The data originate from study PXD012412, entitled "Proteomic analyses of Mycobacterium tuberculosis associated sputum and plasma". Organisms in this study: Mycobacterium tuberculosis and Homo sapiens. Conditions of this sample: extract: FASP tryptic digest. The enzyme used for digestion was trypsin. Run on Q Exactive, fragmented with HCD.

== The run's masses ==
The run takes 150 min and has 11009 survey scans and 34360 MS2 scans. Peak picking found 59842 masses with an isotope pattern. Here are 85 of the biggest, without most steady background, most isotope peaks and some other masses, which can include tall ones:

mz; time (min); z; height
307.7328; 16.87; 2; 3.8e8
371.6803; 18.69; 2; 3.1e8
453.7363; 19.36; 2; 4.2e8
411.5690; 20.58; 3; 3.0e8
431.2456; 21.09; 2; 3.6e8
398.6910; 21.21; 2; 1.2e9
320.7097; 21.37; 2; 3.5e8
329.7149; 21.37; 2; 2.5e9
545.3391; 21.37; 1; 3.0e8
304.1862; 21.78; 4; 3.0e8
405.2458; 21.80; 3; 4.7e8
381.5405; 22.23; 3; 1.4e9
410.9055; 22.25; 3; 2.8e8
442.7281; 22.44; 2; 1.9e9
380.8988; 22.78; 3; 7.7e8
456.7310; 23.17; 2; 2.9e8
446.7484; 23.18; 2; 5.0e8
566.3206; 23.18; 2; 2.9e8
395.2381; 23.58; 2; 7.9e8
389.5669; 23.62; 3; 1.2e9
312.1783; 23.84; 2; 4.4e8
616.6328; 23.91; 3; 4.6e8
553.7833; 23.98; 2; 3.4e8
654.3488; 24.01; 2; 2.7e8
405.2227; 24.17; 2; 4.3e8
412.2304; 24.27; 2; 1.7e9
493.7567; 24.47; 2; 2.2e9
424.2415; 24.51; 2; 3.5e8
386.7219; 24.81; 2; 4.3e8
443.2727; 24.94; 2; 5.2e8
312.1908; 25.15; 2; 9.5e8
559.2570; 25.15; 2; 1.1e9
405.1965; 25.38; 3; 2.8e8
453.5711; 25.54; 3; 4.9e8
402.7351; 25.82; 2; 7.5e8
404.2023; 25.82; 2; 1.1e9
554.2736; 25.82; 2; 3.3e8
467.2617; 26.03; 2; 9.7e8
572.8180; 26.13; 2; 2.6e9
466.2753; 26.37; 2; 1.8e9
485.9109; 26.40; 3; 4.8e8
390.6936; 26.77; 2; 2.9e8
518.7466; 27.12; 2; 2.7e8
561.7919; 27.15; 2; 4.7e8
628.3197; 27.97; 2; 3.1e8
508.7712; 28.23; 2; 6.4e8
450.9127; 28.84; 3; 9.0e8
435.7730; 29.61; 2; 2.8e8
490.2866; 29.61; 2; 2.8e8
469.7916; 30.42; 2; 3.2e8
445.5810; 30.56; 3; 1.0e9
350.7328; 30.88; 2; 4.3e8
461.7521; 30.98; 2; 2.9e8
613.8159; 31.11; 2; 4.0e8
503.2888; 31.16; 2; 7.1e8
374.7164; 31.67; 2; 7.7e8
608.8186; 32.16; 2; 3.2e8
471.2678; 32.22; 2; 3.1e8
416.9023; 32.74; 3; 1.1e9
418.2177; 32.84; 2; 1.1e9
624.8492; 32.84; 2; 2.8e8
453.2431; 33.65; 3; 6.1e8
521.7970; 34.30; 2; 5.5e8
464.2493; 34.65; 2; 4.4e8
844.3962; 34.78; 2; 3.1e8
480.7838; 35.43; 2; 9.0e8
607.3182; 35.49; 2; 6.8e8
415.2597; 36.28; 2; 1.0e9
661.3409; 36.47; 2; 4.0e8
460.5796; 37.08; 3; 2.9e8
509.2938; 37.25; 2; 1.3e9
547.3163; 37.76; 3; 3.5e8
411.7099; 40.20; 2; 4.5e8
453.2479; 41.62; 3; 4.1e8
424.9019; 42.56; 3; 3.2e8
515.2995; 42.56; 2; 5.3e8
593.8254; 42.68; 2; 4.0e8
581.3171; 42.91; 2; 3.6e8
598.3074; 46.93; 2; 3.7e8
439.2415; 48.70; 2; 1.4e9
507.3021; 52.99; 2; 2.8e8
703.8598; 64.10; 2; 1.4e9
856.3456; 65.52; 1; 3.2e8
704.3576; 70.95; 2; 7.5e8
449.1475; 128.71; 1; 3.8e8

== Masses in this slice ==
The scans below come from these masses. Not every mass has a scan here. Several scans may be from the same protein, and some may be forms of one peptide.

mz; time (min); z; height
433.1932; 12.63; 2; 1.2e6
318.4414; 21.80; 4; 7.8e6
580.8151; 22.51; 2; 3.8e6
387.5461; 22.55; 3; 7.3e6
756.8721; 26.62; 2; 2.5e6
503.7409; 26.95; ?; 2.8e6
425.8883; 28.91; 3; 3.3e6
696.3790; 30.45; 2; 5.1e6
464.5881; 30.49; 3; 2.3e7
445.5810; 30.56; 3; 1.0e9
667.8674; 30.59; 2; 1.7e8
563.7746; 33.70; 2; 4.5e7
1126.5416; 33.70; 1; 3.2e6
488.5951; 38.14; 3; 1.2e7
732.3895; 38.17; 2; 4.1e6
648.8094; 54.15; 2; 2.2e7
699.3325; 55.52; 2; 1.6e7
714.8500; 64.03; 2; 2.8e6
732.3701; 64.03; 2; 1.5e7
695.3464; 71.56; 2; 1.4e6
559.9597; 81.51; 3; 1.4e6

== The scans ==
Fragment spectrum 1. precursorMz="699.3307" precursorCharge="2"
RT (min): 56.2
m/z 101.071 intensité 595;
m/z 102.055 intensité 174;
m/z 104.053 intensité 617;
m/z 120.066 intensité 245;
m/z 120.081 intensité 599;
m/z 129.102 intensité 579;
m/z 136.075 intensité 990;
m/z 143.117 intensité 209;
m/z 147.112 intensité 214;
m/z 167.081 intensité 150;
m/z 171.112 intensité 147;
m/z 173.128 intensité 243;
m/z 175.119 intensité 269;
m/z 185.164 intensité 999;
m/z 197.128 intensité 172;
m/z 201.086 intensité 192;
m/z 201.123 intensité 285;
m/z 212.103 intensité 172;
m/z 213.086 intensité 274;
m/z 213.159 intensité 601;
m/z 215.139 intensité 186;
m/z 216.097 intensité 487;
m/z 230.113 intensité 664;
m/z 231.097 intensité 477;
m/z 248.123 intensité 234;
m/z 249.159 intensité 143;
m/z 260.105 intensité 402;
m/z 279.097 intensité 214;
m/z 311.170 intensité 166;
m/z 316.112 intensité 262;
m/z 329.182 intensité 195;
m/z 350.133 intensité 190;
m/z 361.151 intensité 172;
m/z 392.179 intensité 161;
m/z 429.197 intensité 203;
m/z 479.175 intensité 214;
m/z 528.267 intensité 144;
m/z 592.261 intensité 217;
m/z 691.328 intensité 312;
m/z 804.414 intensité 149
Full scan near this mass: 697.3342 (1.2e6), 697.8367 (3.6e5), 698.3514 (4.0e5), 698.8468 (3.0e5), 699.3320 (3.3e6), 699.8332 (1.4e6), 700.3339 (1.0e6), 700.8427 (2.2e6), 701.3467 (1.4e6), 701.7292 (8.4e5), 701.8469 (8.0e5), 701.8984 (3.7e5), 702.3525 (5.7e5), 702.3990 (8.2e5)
What each peak is: 120.066: y1 +T; 248.123: y2 +Q; 213.159: b2 +VL; 691.328: b6; 804.414: b7 +L; 102.055: y1-H2O; 230.113: y2-H2O; 231.097: y2-NH3; 361.151: y3-H2O; 185.164: a2; 173.128: int. LS-CO; 201.086: int. AE; 201.123: int. LS; 216.097: int. SQ; 260.105: int. QM; 279.097: int. YD; 311.170: int. LSQ-H2O; 316.112: int. DAE; 329.182: int. LSQ; 350.133: int. YDA; 392.179: int. LYD; 429.197: int. DAEL; 479.175: int. YDAE; 101.071: Imm-Q; 104.053: Imm-M; 136.075: Imm-Y
Leading candidate: VLYDAELSQMQT
Certainty: fairly confident, 85%
Source protein: Keratin, type II cytoskeletal 4 (KRT4, P19013) (or a close relative), a common contaminant

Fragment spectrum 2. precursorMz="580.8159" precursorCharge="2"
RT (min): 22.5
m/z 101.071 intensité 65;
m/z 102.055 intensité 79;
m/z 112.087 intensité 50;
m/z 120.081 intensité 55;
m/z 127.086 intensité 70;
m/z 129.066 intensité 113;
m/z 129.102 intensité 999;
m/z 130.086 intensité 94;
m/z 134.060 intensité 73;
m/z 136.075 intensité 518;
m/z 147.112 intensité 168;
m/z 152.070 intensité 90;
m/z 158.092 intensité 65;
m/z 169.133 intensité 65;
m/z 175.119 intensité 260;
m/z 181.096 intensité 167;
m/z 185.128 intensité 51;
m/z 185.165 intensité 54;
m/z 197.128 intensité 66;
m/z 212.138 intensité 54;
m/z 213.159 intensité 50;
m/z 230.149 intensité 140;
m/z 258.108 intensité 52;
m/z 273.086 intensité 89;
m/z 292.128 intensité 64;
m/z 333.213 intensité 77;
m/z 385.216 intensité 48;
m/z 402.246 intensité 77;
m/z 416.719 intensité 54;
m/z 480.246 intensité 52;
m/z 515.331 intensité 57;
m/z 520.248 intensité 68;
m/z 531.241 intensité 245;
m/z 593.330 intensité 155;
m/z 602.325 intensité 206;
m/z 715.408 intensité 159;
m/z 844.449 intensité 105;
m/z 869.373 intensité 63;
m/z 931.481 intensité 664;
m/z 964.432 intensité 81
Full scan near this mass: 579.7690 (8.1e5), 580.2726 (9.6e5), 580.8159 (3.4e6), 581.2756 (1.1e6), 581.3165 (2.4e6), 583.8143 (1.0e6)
What each peak is: 175.119: y1 +R; 402.246: y3 +LN; 602.325: y5 +AE; 715.408: y6 +I; 844.449: y7 +E; 931.481: y8 +S; 230.149: b2 +TK; 158.092: y1-NH3; 385.216: y3-NH3; 212.138: b2-H2O; 102.055: Imm-E; 112.087: Imm-R-NH3
Leading candidate: TKSEIAELNR
Certainty: confident, 99%
Source protein: Keratin, type II cytoskeletal 4 (KRT4, P19013) (or a close relative), a common contaminant

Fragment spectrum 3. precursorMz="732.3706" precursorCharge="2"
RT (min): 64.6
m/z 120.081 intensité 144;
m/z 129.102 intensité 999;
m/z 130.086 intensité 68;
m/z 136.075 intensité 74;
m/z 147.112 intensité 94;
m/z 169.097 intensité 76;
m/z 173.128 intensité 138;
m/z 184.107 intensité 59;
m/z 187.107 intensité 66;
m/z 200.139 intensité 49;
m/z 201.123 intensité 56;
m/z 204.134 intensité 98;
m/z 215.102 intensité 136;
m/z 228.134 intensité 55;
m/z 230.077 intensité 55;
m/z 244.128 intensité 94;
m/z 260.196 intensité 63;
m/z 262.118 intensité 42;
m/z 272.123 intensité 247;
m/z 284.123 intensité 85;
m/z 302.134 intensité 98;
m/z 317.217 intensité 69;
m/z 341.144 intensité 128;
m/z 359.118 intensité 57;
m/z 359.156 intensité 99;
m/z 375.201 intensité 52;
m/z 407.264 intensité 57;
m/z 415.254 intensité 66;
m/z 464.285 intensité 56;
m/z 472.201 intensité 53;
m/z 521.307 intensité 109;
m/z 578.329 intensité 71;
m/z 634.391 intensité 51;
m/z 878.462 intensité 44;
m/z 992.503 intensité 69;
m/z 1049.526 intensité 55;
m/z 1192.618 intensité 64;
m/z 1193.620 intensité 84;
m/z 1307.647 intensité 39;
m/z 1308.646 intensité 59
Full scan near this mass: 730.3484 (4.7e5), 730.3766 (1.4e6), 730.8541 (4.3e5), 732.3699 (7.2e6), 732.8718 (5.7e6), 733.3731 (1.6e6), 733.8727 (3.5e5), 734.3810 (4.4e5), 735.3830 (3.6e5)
What each peak is: 147.112: y1 +K; 260.196: y2 +L; 407.264: y3 +F; 521.307: y4 +N; 634.391: y5 +I; 878.462: y7 +DE; 992.503: y8 +N; 1192.618: y10 +SL; 1307.647: y11 +D; 272.123: b2 +(cam)-VD; 359.156: b3 +S; 130.086: y1-NH3; 341.144: b3-H2O; 129.102: a1; 244.128: a2; 173.128: int. SL-CO; 200.139: int. LN-CO; 201.123: int. SL; 228.134: int. LN; 230.077: int. ND; 262.118: int. NF; 359.118: int. NDE; 375.201: int. INF; 472.201: int. LNDE; 120.081: Imm-F; 1193.620: y10 isotope; 1308.646: y11 isotope
Leading candidate: (cam)-VDSLNDEINFLK
Certainty: leaning, 75%
Other contenders: VD(cam)SLNDEINFLK [doubtful, 10%]
Same sequence; the site is what is uncertain.
Source protein: Keratin, type II cytoskeletal 4 (KRT4, P19013) (or a close relative), a common contaminant

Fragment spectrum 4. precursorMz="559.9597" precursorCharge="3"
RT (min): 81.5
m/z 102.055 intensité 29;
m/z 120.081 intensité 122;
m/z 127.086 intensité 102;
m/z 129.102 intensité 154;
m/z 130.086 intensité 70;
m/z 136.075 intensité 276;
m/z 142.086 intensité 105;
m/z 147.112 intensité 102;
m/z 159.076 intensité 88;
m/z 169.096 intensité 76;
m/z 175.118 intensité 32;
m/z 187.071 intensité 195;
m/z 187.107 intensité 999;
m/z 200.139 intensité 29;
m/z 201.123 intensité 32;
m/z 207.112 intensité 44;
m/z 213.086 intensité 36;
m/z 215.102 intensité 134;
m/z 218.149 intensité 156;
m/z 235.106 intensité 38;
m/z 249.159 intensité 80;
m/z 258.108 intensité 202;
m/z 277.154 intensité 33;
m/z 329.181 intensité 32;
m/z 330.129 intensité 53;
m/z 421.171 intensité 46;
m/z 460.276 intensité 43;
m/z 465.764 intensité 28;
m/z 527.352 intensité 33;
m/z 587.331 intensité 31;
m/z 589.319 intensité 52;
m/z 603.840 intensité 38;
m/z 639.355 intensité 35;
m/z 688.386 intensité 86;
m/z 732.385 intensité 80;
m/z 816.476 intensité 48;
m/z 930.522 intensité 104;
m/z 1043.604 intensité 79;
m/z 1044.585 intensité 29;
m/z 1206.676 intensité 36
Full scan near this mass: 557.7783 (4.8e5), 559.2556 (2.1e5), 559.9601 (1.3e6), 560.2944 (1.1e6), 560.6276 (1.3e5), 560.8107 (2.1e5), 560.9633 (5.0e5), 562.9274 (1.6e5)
What each peak is: 147.112: y1 +K; 218.149: y2 +A; 460.276: y4 +LE; 589.319: y5 +E; 688.386: y6 +V; 816.476: y7 +K; 930.522: y8 +N; 465.764: y8++; 1043.604: y9 +L; 1206.676: y10 +Y; 603.840: y10++; 639.355: y11++ +A; 732.385: y13++ +DA; 215.102: b2 +DV; 330.129: b3 +D; 129.102: y1-H2O; 130.086: y1-NH3; 200.139: y2-H2O; 201.123: y2-NH3; 329.181: y3-H2O; 187.107: a2; 159.076: int. DA-CO; 187.071: int. DA; 207.112: int. AY-CO; 235.106: int. AY; 249.159: int. YL-CO; 258.108: int. DAA; 277.154: int. YL; 421.171: int. DAAY; 102.055: Imm-E; 136.075: Imm-Y
Leading candidate: DVDAAYLNKVELEAK
Certainty: confident, 99%
Source protein: Keratin, type II cytoskeletal 4 (KRT4, P19013) (or a close relative), a common contaminant

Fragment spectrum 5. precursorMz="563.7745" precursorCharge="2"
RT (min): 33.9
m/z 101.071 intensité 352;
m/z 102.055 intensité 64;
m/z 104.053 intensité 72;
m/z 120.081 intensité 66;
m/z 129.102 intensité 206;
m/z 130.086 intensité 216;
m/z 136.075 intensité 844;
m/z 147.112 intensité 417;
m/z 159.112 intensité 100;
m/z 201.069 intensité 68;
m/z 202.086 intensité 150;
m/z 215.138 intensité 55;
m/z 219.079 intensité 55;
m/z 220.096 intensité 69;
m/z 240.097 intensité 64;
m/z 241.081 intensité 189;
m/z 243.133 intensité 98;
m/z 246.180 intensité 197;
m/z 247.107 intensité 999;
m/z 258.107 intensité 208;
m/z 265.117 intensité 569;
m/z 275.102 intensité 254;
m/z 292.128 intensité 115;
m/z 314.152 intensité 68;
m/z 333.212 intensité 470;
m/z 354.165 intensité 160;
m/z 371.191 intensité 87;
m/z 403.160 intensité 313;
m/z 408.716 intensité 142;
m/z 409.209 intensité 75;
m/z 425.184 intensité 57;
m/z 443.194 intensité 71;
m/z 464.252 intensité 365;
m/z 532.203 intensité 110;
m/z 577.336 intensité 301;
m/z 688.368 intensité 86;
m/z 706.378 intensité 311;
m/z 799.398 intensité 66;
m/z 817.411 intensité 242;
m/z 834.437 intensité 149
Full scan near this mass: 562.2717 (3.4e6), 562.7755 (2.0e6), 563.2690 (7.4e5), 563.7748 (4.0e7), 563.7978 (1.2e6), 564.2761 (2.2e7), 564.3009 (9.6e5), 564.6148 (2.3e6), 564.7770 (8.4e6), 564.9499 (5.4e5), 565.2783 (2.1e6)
What each peak is: 147.112: y1 +K; 246.180: y2 +V; 333.212: y3 +S; 464.252: y4 +M; 577.336: y5 +L; 706.378: y6 +E; 834.437: y7 +Q; 129.102: y1-H2O; 130.086: y1-NH3; 688.368: y6-H2O; 817.411: y7-NH3; 408.716: y7-H2O++; 409.209: y7-NH3++; 275.102: b2-H2O; 403.160: b3-H2O; 532.203: b4-H2O; 102.055: a1; 265.117: a2; 201.069: int. MS-H2O; 215.138: int. EL-CO; 219.079: int. MS; 240.097: int. QE-H2O; 243.133: int. EL; 258.107: int. QE; 292.128: int. YQ; 371.191: int. QEL; 101.071: Imm-Q; 104.053: Imm-M; 136.075: Imm-Y
Leading candidate: EYQELMSVK
Certainty: confident, 99%
Source protein: Keratin, type II cytoskeletal 4 (KRT4, P19013) (or a close relative), a common contaminant

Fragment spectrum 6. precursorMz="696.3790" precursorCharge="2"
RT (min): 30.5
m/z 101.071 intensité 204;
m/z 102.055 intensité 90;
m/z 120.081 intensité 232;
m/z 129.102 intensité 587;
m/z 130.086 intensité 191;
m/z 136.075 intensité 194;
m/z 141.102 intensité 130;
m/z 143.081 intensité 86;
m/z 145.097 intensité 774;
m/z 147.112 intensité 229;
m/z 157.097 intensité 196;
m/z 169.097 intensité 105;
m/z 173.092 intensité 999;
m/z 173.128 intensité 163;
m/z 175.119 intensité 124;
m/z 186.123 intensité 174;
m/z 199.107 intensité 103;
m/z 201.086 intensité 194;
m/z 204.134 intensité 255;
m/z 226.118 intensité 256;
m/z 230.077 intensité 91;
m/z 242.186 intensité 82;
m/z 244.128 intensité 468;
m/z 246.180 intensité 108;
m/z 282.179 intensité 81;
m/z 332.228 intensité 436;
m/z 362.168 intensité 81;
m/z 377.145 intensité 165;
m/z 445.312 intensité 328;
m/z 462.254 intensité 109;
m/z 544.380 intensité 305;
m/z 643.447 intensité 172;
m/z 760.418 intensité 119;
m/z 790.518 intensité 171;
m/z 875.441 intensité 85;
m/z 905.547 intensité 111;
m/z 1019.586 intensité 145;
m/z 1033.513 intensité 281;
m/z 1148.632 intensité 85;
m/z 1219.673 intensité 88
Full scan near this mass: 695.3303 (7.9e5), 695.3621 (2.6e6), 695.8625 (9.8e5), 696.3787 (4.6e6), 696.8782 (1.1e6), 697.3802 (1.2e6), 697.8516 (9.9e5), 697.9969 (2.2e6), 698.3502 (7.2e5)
What each peak is: 147.112: y1 +K; 332.228: y2 +K(cam); 445.312: y3 +L; 544.380: y4 +V; 643.447: y5 +V; 790.518: y6 +F; 905.547: y7 +D; 1019.586: y8 +N; 1148.632: y9 +E; 1219.673: y10 +A; 173.092: b2 +TA; 244.128: b3 +A; 129.102: y1-H2O; 130.086: y1-NH3; 226.118: b3-H2O; 145.097: a2; 143.081: int. AA; 201.086: int. AE; 230.077: int. ND; 362.168: int. DFV; 377.145: int. NDF; 102.055: Imm-E; 120.081: Imm-F
Leading candidate: TAAENDFVVLK(cam)K
Certainty: leaning, 75%
Source protein: Keratin, type II cytoskeletal 4 (KRT4, P19013) (or a close relative), a common contaminant, if the peptide is right

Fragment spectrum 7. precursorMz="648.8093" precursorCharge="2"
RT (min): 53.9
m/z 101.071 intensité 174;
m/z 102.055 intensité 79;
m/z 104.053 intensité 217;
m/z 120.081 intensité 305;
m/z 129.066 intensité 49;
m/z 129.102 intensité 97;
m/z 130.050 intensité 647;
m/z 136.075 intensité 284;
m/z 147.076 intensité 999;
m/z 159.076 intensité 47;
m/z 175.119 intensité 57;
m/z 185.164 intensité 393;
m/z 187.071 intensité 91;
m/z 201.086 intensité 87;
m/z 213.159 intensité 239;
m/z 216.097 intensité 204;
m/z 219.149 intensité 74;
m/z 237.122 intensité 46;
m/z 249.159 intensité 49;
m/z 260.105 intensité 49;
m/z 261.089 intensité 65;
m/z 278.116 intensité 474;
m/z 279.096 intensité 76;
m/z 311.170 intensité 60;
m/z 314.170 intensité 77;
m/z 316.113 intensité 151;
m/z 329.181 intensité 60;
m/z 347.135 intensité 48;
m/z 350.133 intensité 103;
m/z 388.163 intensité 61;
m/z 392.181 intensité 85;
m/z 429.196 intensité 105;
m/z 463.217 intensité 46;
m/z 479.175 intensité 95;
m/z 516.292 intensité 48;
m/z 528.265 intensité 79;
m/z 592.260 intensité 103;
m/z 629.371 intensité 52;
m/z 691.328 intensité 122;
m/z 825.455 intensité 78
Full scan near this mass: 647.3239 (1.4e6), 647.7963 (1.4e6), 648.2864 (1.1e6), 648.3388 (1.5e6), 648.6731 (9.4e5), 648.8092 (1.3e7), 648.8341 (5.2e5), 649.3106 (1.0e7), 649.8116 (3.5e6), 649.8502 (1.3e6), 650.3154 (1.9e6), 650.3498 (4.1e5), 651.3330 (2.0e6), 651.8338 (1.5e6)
Relative to scan 1, this peptide measures about 101.04 Da lighter. Recurring here: scan 1's b2 and b6. Moved by the same mass: that scan's y2 to 147.076 (y1 here).
What each peak is: 147.076: y1 +Q; 278.116: y2 +M; 213.159: b2 +VL; 691.328: b6; 129.066: y1-H2O; 130.050: y1-NH3; 260.105: y2-H2O; 261.089: y2-NH3; 388.163: y3-H2O; 185.164: a2; 159.076: int. DA-CO; 187.071: int. DA; 201.086: int. AE; 216.097: int. SQ; 279.096: int. YD; 311.170: int. LSQ-H2O; 314.170: int. AEL; 316.113: int. DAE; 329.181: int. LSQ; 350.133: int. YDA; 392.181: int. LYD; 429.196: int. DAEL; 463.217: int. LYDA; 479.175: int. YDAE; 101.071: Imm-Q; 102.055: Imm-E; 104.053: Imm-M; 136.075: Imm-Y
Leading candidate: VLYDAELSQMQ
Certainty: leaning, 80%
Source protein: Keratin, type II cytoskeletal 4 (KRT4, P19013) (or a close relative), a common contaminant, if the peptide is right

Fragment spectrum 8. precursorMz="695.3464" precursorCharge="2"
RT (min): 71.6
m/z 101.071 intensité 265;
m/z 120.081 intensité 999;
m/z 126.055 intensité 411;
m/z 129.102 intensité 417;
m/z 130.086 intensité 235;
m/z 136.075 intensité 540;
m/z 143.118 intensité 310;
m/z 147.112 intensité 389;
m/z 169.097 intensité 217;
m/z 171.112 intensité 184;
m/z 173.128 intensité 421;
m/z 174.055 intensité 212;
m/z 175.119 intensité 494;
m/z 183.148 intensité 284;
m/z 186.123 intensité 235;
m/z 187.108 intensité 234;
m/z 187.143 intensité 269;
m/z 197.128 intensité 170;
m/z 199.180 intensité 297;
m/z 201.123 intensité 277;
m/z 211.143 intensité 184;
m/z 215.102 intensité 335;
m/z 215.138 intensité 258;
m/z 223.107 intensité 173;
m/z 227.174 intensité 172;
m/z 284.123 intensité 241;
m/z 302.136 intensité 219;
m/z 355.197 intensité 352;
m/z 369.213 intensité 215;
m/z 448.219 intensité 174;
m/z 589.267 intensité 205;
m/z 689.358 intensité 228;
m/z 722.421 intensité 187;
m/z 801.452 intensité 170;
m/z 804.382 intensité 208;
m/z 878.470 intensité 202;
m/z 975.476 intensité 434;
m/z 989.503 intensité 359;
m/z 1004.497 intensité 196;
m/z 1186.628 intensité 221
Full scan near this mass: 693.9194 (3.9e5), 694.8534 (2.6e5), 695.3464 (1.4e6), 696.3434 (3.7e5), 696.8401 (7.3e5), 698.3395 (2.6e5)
What each peak is: 147.112: y1 +K; 975.476: y8; 215.102: b2 +VD; 302.136: b3 +S; 129.102: y1-H2O; 130.086: y1-NH3; 284.123: b3-H2O; 187.108: a2; 120.081: Imm-F
Leading candidate: VDSLN(-nh3)DEINFLK
Certainty: doubtful, 35%
Source protein: Keratin, type II cytoskeletal 4 (KRT4, P19013) (or a close relative), a common contaminant, if the peptide is right

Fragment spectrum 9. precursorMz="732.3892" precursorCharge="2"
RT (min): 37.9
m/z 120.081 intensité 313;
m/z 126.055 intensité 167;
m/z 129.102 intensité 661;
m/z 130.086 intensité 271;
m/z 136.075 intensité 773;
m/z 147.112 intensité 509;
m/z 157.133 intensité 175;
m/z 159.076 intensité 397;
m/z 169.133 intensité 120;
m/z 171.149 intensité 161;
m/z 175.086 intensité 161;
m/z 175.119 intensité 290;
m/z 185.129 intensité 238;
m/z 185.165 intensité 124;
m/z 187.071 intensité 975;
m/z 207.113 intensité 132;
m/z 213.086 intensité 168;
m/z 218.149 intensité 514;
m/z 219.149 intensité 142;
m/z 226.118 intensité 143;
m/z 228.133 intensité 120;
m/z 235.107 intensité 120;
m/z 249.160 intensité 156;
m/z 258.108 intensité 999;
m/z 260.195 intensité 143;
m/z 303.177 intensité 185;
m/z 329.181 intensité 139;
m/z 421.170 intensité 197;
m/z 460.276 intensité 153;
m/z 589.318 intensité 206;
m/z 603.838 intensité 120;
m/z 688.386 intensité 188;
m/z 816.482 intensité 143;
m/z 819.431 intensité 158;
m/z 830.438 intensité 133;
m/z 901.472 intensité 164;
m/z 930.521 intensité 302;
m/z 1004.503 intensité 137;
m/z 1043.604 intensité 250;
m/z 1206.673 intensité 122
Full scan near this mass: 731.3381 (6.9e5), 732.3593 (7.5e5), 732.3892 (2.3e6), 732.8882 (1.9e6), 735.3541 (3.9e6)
Against scan 4, this peptide measures about 214.09 Da lighter. Recurring here: that scan's y4, y5, y6, y7, y8, y9, y10 and y10++.
What each peak is: 147.112: y1 +K; 218.149: y2 +A; 460.276: y4 +LE; 589.318: y5 +E; 688.386: y6 +V; 816.482: y7 +K; 930.521: y8 +N; 1043.604: y9 +L; 1206.673: y10 +Y; 603.838: y10++; 187.071: b2 +DA; 258.108: b3 +A; 421.170: b4 +Y; 1004.503: b9; 129.102: y1-H2O; 130.086: y1-NH3; 329.181: y3-H2O; 159.076: a2; 207.113: int. AY-CO; 228.133: int. LN; 235.107: int. AY; 136.075: Imm-Y
Leading candidate: DAAYLNKVELEAK
Certainty: confident, 99%
Source protein: Keratin, type II cytoskeletal 4 (KRT4, P19013) (or a close relative), a common contaminant

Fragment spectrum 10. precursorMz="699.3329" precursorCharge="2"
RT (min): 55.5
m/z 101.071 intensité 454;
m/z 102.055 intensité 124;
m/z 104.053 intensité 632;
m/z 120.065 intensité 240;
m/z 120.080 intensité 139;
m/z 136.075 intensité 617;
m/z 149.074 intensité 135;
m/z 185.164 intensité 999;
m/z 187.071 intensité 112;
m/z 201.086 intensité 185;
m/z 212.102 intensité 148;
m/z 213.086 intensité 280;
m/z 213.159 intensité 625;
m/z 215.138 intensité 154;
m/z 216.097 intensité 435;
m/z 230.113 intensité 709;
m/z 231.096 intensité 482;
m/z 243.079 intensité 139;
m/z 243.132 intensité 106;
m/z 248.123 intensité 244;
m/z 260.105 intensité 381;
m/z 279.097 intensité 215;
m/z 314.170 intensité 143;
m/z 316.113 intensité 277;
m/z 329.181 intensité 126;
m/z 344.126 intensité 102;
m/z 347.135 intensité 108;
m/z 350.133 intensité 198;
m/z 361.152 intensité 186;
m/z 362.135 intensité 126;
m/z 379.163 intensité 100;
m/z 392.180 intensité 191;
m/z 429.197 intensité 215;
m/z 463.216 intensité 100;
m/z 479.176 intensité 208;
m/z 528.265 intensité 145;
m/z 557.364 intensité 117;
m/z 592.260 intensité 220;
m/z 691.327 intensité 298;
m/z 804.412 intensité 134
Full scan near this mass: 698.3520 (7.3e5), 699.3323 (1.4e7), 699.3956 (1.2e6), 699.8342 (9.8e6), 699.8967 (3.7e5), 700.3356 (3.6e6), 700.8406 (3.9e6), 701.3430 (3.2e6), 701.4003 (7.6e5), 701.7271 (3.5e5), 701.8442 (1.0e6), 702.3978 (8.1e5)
The same precursor as scan 1. The peaks in common include scan 1's b2, b6, b7, y1 and y2.
What each peak is: 120.065: y1 +T; 248.123: y2 +Q; 379.163: y3 +M; 213.159: b2 +VL; 691.327: b6; 804.412: b7 +L; 102.055: y1-H2O; 230.113: y2-H2O; 231.096: y2-NH3; 361.152: y3-H2O; 362.135: y3-NH3; 185.164: a2; 187.071: int. DA; 201.086: int. AE; 215.138: int. EL-CO; 216.097: int. SQ; 243.132: int. EL; 260.105: int. QM; 279.097: int. YD; 314.170: int. AEL; 316.113: int. DAE; 329.181: int. LSQ; 347.135: int. SQM; 350.133: int. YDA; 392.180: int. LYD; 429.197: int. DAEL; 463.216: int. LYDA; 479.176: int. YDAE; 101.071: Imm-Q; 104.053: Imm-M; 136.075: Imm-Y
Leading candidate: VLYDAELSQMQT
Certainty: confident, 99%
Source protein: Keratin, type II cytoskeletal 4 (KRT4, P19013) (or a close relative), a common contaminant

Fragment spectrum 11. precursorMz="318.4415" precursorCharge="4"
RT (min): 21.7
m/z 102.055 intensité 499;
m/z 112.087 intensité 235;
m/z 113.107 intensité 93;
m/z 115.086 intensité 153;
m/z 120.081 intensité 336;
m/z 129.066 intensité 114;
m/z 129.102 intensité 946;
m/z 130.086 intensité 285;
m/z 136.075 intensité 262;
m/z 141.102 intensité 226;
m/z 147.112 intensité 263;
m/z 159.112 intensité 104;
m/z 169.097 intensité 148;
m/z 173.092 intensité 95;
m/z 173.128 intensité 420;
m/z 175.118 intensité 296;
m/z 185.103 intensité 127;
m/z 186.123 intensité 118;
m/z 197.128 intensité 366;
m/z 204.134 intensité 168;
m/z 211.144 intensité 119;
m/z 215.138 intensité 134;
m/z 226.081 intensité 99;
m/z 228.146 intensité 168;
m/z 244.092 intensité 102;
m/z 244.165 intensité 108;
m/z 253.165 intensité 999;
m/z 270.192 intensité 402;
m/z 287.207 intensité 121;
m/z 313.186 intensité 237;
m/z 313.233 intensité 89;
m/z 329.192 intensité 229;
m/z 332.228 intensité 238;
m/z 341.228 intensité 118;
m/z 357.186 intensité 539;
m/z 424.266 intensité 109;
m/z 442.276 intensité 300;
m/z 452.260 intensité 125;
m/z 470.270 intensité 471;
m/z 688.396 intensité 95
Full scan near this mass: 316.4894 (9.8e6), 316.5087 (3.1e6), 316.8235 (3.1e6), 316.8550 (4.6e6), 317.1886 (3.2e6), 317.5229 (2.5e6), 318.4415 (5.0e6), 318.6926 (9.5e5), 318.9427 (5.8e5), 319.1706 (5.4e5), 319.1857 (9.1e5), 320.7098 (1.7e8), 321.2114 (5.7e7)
What each peak is: 147.112: y1 +K; 332.228: y2 +K(cam); 688.396: y5 +ENI; 270.192: b2 +LR; 341.228: b3 +A; 470.270: b4 +E; 129.102: y1-H2O; 130.086: y1-NH3; 253.165: b2-NH3; 452.260: b4-H2O; 313.233: a3; 442.276: a4; 357.186: int. RAE; 102.055: Imm-E; 112.087: Imm-R-NH3
Leading candidate: LRAEIENIK(cam)K
Certainty: leaning, 70%
Source protein: Keratin, type II cytoskeletal 4 (KRT4, P19013) (or a close relative), a common contaminant, if the peptide is right

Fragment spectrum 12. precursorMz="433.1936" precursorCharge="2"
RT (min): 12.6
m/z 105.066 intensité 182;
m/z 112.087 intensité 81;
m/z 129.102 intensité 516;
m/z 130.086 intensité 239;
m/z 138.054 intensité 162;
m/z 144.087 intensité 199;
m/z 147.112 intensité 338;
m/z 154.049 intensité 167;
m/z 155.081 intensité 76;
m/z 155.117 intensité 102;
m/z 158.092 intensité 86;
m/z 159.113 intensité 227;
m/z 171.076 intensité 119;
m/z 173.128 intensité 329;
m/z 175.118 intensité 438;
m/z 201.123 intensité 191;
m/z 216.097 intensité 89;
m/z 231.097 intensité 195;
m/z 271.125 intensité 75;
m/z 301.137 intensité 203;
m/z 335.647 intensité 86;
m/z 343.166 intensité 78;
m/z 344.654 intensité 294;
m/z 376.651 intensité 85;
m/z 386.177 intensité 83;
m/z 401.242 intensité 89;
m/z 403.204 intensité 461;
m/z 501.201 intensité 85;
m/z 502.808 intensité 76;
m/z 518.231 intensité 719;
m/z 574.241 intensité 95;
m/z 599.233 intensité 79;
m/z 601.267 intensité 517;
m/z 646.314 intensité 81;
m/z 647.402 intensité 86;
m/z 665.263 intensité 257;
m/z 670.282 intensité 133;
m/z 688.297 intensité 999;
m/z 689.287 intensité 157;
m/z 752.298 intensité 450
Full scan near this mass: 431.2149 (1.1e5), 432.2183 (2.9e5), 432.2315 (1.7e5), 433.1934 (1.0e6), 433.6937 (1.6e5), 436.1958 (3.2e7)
What each peak is: 175.118: y1 +R; 403.204: y3 +NN; 518.231: y4 +D; 665.263: y5 +M(ox); 752.298: y6 +S; 376.651: y6++; 201.123: b2 +LS; 158.092: y1-NH3; 386.177: y3-NH3; 501.201: y4-NH3; 601.267: y5-CH4SO; 688.297: y6-CH4SO; 344.654: y6-CH4SO++; 173.128: a2; 112.087: Imm-R-NH3
Leading candidate: LSM(ox)DNNR
Certainty: confident, 99%
Source protein: Keratin, type II cytoskeletal 4 (KRT4, P19013) (or a close relative), a common contaminant

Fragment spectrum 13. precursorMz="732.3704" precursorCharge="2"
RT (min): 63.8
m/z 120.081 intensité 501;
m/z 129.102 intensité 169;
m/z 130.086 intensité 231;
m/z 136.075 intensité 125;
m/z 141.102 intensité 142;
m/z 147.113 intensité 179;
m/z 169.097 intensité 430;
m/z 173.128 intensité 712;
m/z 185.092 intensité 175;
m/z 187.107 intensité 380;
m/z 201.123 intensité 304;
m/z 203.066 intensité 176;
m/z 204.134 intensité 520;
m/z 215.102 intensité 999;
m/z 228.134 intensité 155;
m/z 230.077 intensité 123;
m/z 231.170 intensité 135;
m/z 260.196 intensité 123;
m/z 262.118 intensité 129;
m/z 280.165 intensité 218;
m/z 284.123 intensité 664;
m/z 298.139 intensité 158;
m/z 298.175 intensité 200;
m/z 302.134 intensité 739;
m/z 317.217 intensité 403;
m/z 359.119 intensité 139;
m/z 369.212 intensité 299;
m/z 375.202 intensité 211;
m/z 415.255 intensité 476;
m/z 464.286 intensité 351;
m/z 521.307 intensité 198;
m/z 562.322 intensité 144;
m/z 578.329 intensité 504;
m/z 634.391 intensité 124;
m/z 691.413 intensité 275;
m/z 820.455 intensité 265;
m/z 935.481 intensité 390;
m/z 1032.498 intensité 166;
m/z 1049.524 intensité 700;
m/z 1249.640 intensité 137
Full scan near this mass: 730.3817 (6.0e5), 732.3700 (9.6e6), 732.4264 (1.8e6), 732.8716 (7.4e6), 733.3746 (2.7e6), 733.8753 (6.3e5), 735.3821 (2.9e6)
What each peak is: 147.113: y1 +K; 260.196: y2 +L; 521.307: y4 +NF; 634.391: y5 +I; 820.455: y6 +E(cam); 935.481: y7 +D; 1049.524: y8 +N; 1249.640: y10 +SL; 215.102: b2 +VD; 302.134: b3 +S; 129.102: y1-H2O; 130.086: y1-NH3; 1032.498: y8-NH3; 284.123: b3-H2O; 187.107: a2; 173.128: int. SL-CO; 201.123: int. SL; 203.066: int. DS; 228.134: int. LN; 230.077: int. ND; 262.118: int. NF; 375.202: int. INF; 120.081: Imm-F
Leading candidate: VDSLNDE(cam)INFLK
Certainty: doubtful, 30%
Other contenders: VDSLNDEINFLK(cam) [doubtful, 10%]
Same sequence; the site is what is uncertain.
Source protein: Keratin, type II cytoskeletal 4 (KRT4, P19013) (or a close relative), a common contaminant, if the peptide is right

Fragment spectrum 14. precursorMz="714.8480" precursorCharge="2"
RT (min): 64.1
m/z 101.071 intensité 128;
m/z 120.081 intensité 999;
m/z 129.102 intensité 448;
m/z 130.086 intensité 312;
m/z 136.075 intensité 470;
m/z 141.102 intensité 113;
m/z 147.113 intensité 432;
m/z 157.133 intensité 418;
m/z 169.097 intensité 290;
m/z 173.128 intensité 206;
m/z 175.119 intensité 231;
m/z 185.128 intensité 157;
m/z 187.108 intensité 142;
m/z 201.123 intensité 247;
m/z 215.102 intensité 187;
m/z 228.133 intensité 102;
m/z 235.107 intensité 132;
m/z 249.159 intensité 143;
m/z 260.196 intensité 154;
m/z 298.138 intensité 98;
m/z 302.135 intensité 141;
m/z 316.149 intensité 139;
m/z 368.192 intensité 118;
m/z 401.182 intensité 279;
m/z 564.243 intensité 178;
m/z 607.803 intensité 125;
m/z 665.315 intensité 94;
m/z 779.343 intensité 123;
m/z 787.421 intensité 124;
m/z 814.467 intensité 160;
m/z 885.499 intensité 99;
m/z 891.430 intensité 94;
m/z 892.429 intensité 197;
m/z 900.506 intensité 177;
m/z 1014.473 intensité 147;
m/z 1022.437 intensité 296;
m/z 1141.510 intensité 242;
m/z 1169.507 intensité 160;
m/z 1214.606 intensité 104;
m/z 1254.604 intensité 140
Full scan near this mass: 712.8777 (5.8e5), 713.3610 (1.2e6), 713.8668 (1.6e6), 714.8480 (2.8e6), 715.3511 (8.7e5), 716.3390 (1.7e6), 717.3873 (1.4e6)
What each peak is: 147.113: y1 +K; 260.196: y2 +L; 1214.606: y10; 607.803: y10++; 665.315: y11++ +D; 215.102: b2 +VD; 302.135: b3 +S; 1022.437: b9; 1169.507: b10 +F; 129.102: y1-H2O; 130.086: y1-NH3; 187.108: a2; 1141.510: a10; 298.138: int. DSL-H2O; 316.149: int. DSL; 120.081: Imm-F
Leading candidate: VDSLNDEINFLK with a sodium ion in place of a proton (+21.982 Da) (unlocalised)
Certainty: fairly confident, 90%
Source protein: Keratin, type II cytoskeletal 4 (KRT4, P19013) (or a close relative), a common contaminant

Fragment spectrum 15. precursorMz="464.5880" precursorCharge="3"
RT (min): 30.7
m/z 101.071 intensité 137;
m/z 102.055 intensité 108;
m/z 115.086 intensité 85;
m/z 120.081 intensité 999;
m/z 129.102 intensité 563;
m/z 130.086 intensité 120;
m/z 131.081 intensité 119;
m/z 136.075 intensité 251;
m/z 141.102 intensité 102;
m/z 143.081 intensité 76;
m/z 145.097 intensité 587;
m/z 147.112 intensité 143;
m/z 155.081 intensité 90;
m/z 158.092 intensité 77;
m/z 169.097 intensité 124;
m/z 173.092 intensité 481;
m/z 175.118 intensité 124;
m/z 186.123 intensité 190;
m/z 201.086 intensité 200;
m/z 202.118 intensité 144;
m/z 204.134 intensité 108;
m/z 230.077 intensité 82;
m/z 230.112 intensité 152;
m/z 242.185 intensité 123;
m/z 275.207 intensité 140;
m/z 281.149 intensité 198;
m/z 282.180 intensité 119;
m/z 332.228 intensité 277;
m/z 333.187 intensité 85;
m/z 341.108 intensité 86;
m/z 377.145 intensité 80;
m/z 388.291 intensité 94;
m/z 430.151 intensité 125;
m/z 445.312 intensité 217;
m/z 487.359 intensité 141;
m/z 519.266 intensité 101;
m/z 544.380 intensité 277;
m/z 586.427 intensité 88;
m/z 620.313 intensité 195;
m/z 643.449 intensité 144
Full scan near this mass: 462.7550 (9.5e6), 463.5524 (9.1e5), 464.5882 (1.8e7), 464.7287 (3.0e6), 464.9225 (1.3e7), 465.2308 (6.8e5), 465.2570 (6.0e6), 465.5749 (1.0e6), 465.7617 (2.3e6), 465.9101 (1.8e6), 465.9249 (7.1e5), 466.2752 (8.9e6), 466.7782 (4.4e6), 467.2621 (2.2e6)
What each peak is: 147.112: y1 +K; 275.207: y2 +K; 388.291: y3 +L; 487.359: y4 +V; 586.427: y5 +V; 173.092: b2 +TA; 129.102: y1-H2O; 130.086: y1-NH3; 155.081: b2-H2O; 145.097: a2; 377.145: int. NDF; 120.081: Imm-F
Leading candidate: TAAE(cam)NDFVVLKK
Certainty: doubtful, 25%
Other contenders: TAAENDFVVLK(cam)K [doubtful, 25%]; TAAEND(cam)FVVLKK [doubtful, 20%]
Same sequence; the site is what is uncertain.
Source protein: Keratin, type II cytoskeletal 4 (KRT4, P19013) (or a close relative), a common contaminant, if the peptide is right

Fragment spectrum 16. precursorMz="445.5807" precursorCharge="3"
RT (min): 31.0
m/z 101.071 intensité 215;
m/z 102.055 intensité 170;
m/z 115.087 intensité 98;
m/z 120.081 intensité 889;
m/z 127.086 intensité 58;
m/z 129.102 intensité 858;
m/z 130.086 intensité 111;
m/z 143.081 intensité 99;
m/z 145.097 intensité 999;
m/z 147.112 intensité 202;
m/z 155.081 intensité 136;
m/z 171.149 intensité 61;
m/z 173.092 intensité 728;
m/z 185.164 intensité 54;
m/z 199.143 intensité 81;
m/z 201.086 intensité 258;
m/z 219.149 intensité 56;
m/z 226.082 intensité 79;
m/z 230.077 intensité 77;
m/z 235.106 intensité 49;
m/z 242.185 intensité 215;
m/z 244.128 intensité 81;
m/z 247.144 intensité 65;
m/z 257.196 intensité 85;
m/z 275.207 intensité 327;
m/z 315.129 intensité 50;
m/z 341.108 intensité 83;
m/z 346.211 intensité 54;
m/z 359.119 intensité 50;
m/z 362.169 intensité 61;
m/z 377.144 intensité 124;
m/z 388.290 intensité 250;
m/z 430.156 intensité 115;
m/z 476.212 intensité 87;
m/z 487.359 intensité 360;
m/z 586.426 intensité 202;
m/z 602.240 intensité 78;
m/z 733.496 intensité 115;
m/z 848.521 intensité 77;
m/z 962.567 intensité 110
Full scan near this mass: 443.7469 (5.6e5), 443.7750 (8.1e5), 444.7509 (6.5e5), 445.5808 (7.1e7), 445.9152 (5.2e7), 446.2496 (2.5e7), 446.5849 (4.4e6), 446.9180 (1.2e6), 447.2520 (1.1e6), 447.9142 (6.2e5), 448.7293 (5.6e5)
What each peak is: 147.112: y1 +K; 275.207: y2 +K; 388.290: y3 +L; 487.359: y4 +V; 586.426: y5 +V; 733.496: y6 +F; 848.521: y7 +D; 962.567: y8 +N; 173.092: b2 +TA; 244.128: b3 +A; 602.240: b6 +END; 129.102: y1-H2O; 130.086: y1-NH3; 257.196: y2-H2O; 155.081: b2-H2O; 145.097: a2; 115.087: int. AA-CO; 143.081: int. AA; 171.149: int. VV-CO; 199.143: int. VV; 201.086: int. AE; 219.149: int. FV-CO; 230.077: int. ND; 242.185: int. LK; 247.144: int. FV; 315.129: int. AEN; 341.108: int. END-H2O; 346.211: int. FVV; 359.119: int. END; 362.169: int. DFV; 377.144: int. NDF; 430.156: int. AEND; 476.212: int. NDFV; 102.055: Imm-E; 120.081: Imm-F
Leading candidate: TAAENDFVVLKK
Certainty: confident, 99%
Source protein: Keratin, type II cytoskeletal 4 (KRT4, P19013) (or a close relative), a common contaminant

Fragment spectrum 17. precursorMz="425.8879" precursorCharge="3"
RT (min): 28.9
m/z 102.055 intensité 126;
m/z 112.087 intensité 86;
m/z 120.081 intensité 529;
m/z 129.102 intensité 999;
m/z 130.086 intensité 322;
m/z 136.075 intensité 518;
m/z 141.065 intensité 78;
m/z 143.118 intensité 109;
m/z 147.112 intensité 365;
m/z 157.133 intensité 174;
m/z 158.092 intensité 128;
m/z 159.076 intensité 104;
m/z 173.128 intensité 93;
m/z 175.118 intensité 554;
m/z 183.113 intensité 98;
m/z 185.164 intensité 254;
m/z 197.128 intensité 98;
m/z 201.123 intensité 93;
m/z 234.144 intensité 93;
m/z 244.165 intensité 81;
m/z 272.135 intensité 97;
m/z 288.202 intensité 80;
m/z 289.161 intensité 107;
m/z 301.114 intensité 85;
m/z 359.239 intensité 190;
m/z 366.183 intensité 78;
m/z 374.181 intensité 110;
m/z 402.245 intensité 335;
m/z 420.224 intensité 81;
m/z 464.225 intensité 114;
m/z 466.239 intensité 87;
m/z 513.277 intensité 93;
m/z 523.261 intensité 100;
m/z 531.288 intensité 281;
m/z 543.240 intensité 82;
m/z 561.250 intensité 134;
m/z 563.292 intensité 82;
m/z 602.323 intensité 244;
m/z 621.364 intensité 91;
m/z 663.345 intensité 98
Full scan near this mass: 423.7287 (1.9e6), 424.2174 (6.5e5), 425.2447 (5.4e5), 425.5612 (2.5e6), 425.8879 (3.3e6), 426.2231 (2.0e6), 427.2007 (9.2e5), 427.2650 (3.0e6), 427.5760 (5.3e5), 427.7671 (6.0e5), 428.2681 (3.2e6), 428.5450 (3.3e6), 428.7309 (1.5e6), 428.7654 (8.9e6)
Relative to scan 2, this peptide measures about 115.02 Da heavier. The peaks in common include scan 2's y1, y3 and y5.
What each peak is: 175.118: y1 +R; 289.161: y2 +N; 402.245: y3 +L; 531.288: y4 +E; 602.323: y5 +A; 466.239: y8++ +SEI; 561.250: b5; 158.092: y1-NH3; 272.135: y2-NH3; 513.277: y4-H2O; 543.240: b5-H2O; 102.055: Imm-E; 112.087: Imm-R-NH3
Leading candidate: N(deam)TKSEIAELNR
Certainty: fairly confident, 95%
Source protein: Keratin, type II cytoskeletal 4 (KRT4, P19013) (or a close relative), a common contaminant

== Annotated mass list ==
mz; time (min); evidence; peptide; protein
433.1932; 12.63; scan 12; LSM(ox)DNNR; KRT4 (or a close relative), a contaminant
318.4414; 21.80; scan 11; LRAEIENIK(cam)K (uncertain); KRT4 (or a close relative), a contaminant, if the peptide is right
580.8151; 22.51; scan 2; TKSEIAELNR; KRT4 (or a close relative), a contaminant
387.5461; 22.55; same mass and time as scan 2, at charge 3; TKSEIAELNR; KRT4 (or a close relative), a contaminant
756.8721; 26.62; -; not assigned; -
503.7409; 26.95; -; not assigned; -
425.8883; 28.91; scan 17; N(deam)TKSEIAELNR; KRT4 (or a close relative), a contaminant
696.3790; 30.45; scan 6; TAAENDFVVLK(cam)K (uncertain); KRT4 (or a close relative), a contaminant, if the peptide is right
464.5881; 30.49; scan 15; TAAE(cam)NDFVVLKK (only a guess); KRT4 (or a close relative), a contaminant, if the peptide is right
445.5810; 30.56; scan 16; TAAENDFVVLKK; KRT4 (or a close relative), a contaminant
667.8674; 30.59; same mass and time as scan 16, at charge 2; TAAENDFVVLKK; KRT4 (or a close relative), a contaminant
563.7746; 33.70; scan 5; EYQELMSVK; KRT4 (or a close relative), a contaminant
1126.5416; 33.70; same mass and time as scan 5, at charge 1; EYQELMSVK; KRT4 (or a close relative), a contaminant
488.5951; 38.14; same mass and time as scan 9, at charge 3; DAAYLNKVELEAK; KRT4 (or a close relative), a contaminant
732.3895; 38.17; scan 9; DAAYLNKVELEAK; KRT4 (or a close relative), a contaminant
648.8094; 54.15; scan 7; VLYDAELSQMQ (uncertain); KRT4 (or a close relative), a contaminant, if the peptide is right
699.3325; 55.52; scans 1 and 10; VLYDAELSQMQT; KRT4 (or a close relative), a contaminant
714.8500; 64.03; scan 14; VDSLNDEINFLK plus a sodium ion in place of a proton (+21.982 Da), site not determined; KRT4 (or a close relative), a contaminant
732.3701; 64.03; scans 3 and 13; (cam)-VDSLNDEINFLK (site uncertain); KRT4 (or a close relative), a contaminant
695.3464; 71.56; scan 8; VDSLN(-nh3)DEINFLK (only a guess); KRT4 (or a close relative), a contaminant, if the peptide is right
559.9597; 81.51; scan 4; DVDAAYLNKVELEAK; KRT4 (or a close relative), a contaminant

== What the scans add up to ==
- Scans 1, 2, 3, 4, 5, 9, 10, 12, 14, 16 and 17: 9 peptides of Keratin, type II cytoskeletal 4 (KRT4, P19013), a common contaminant. These scans cover residues 235-285, 294-300, 350-360 and 421-429 of its 520 residues. 2 of the peptides could also come from a close relative. Scans 6, 7, 8, 11, 13 and 15 may belong here too.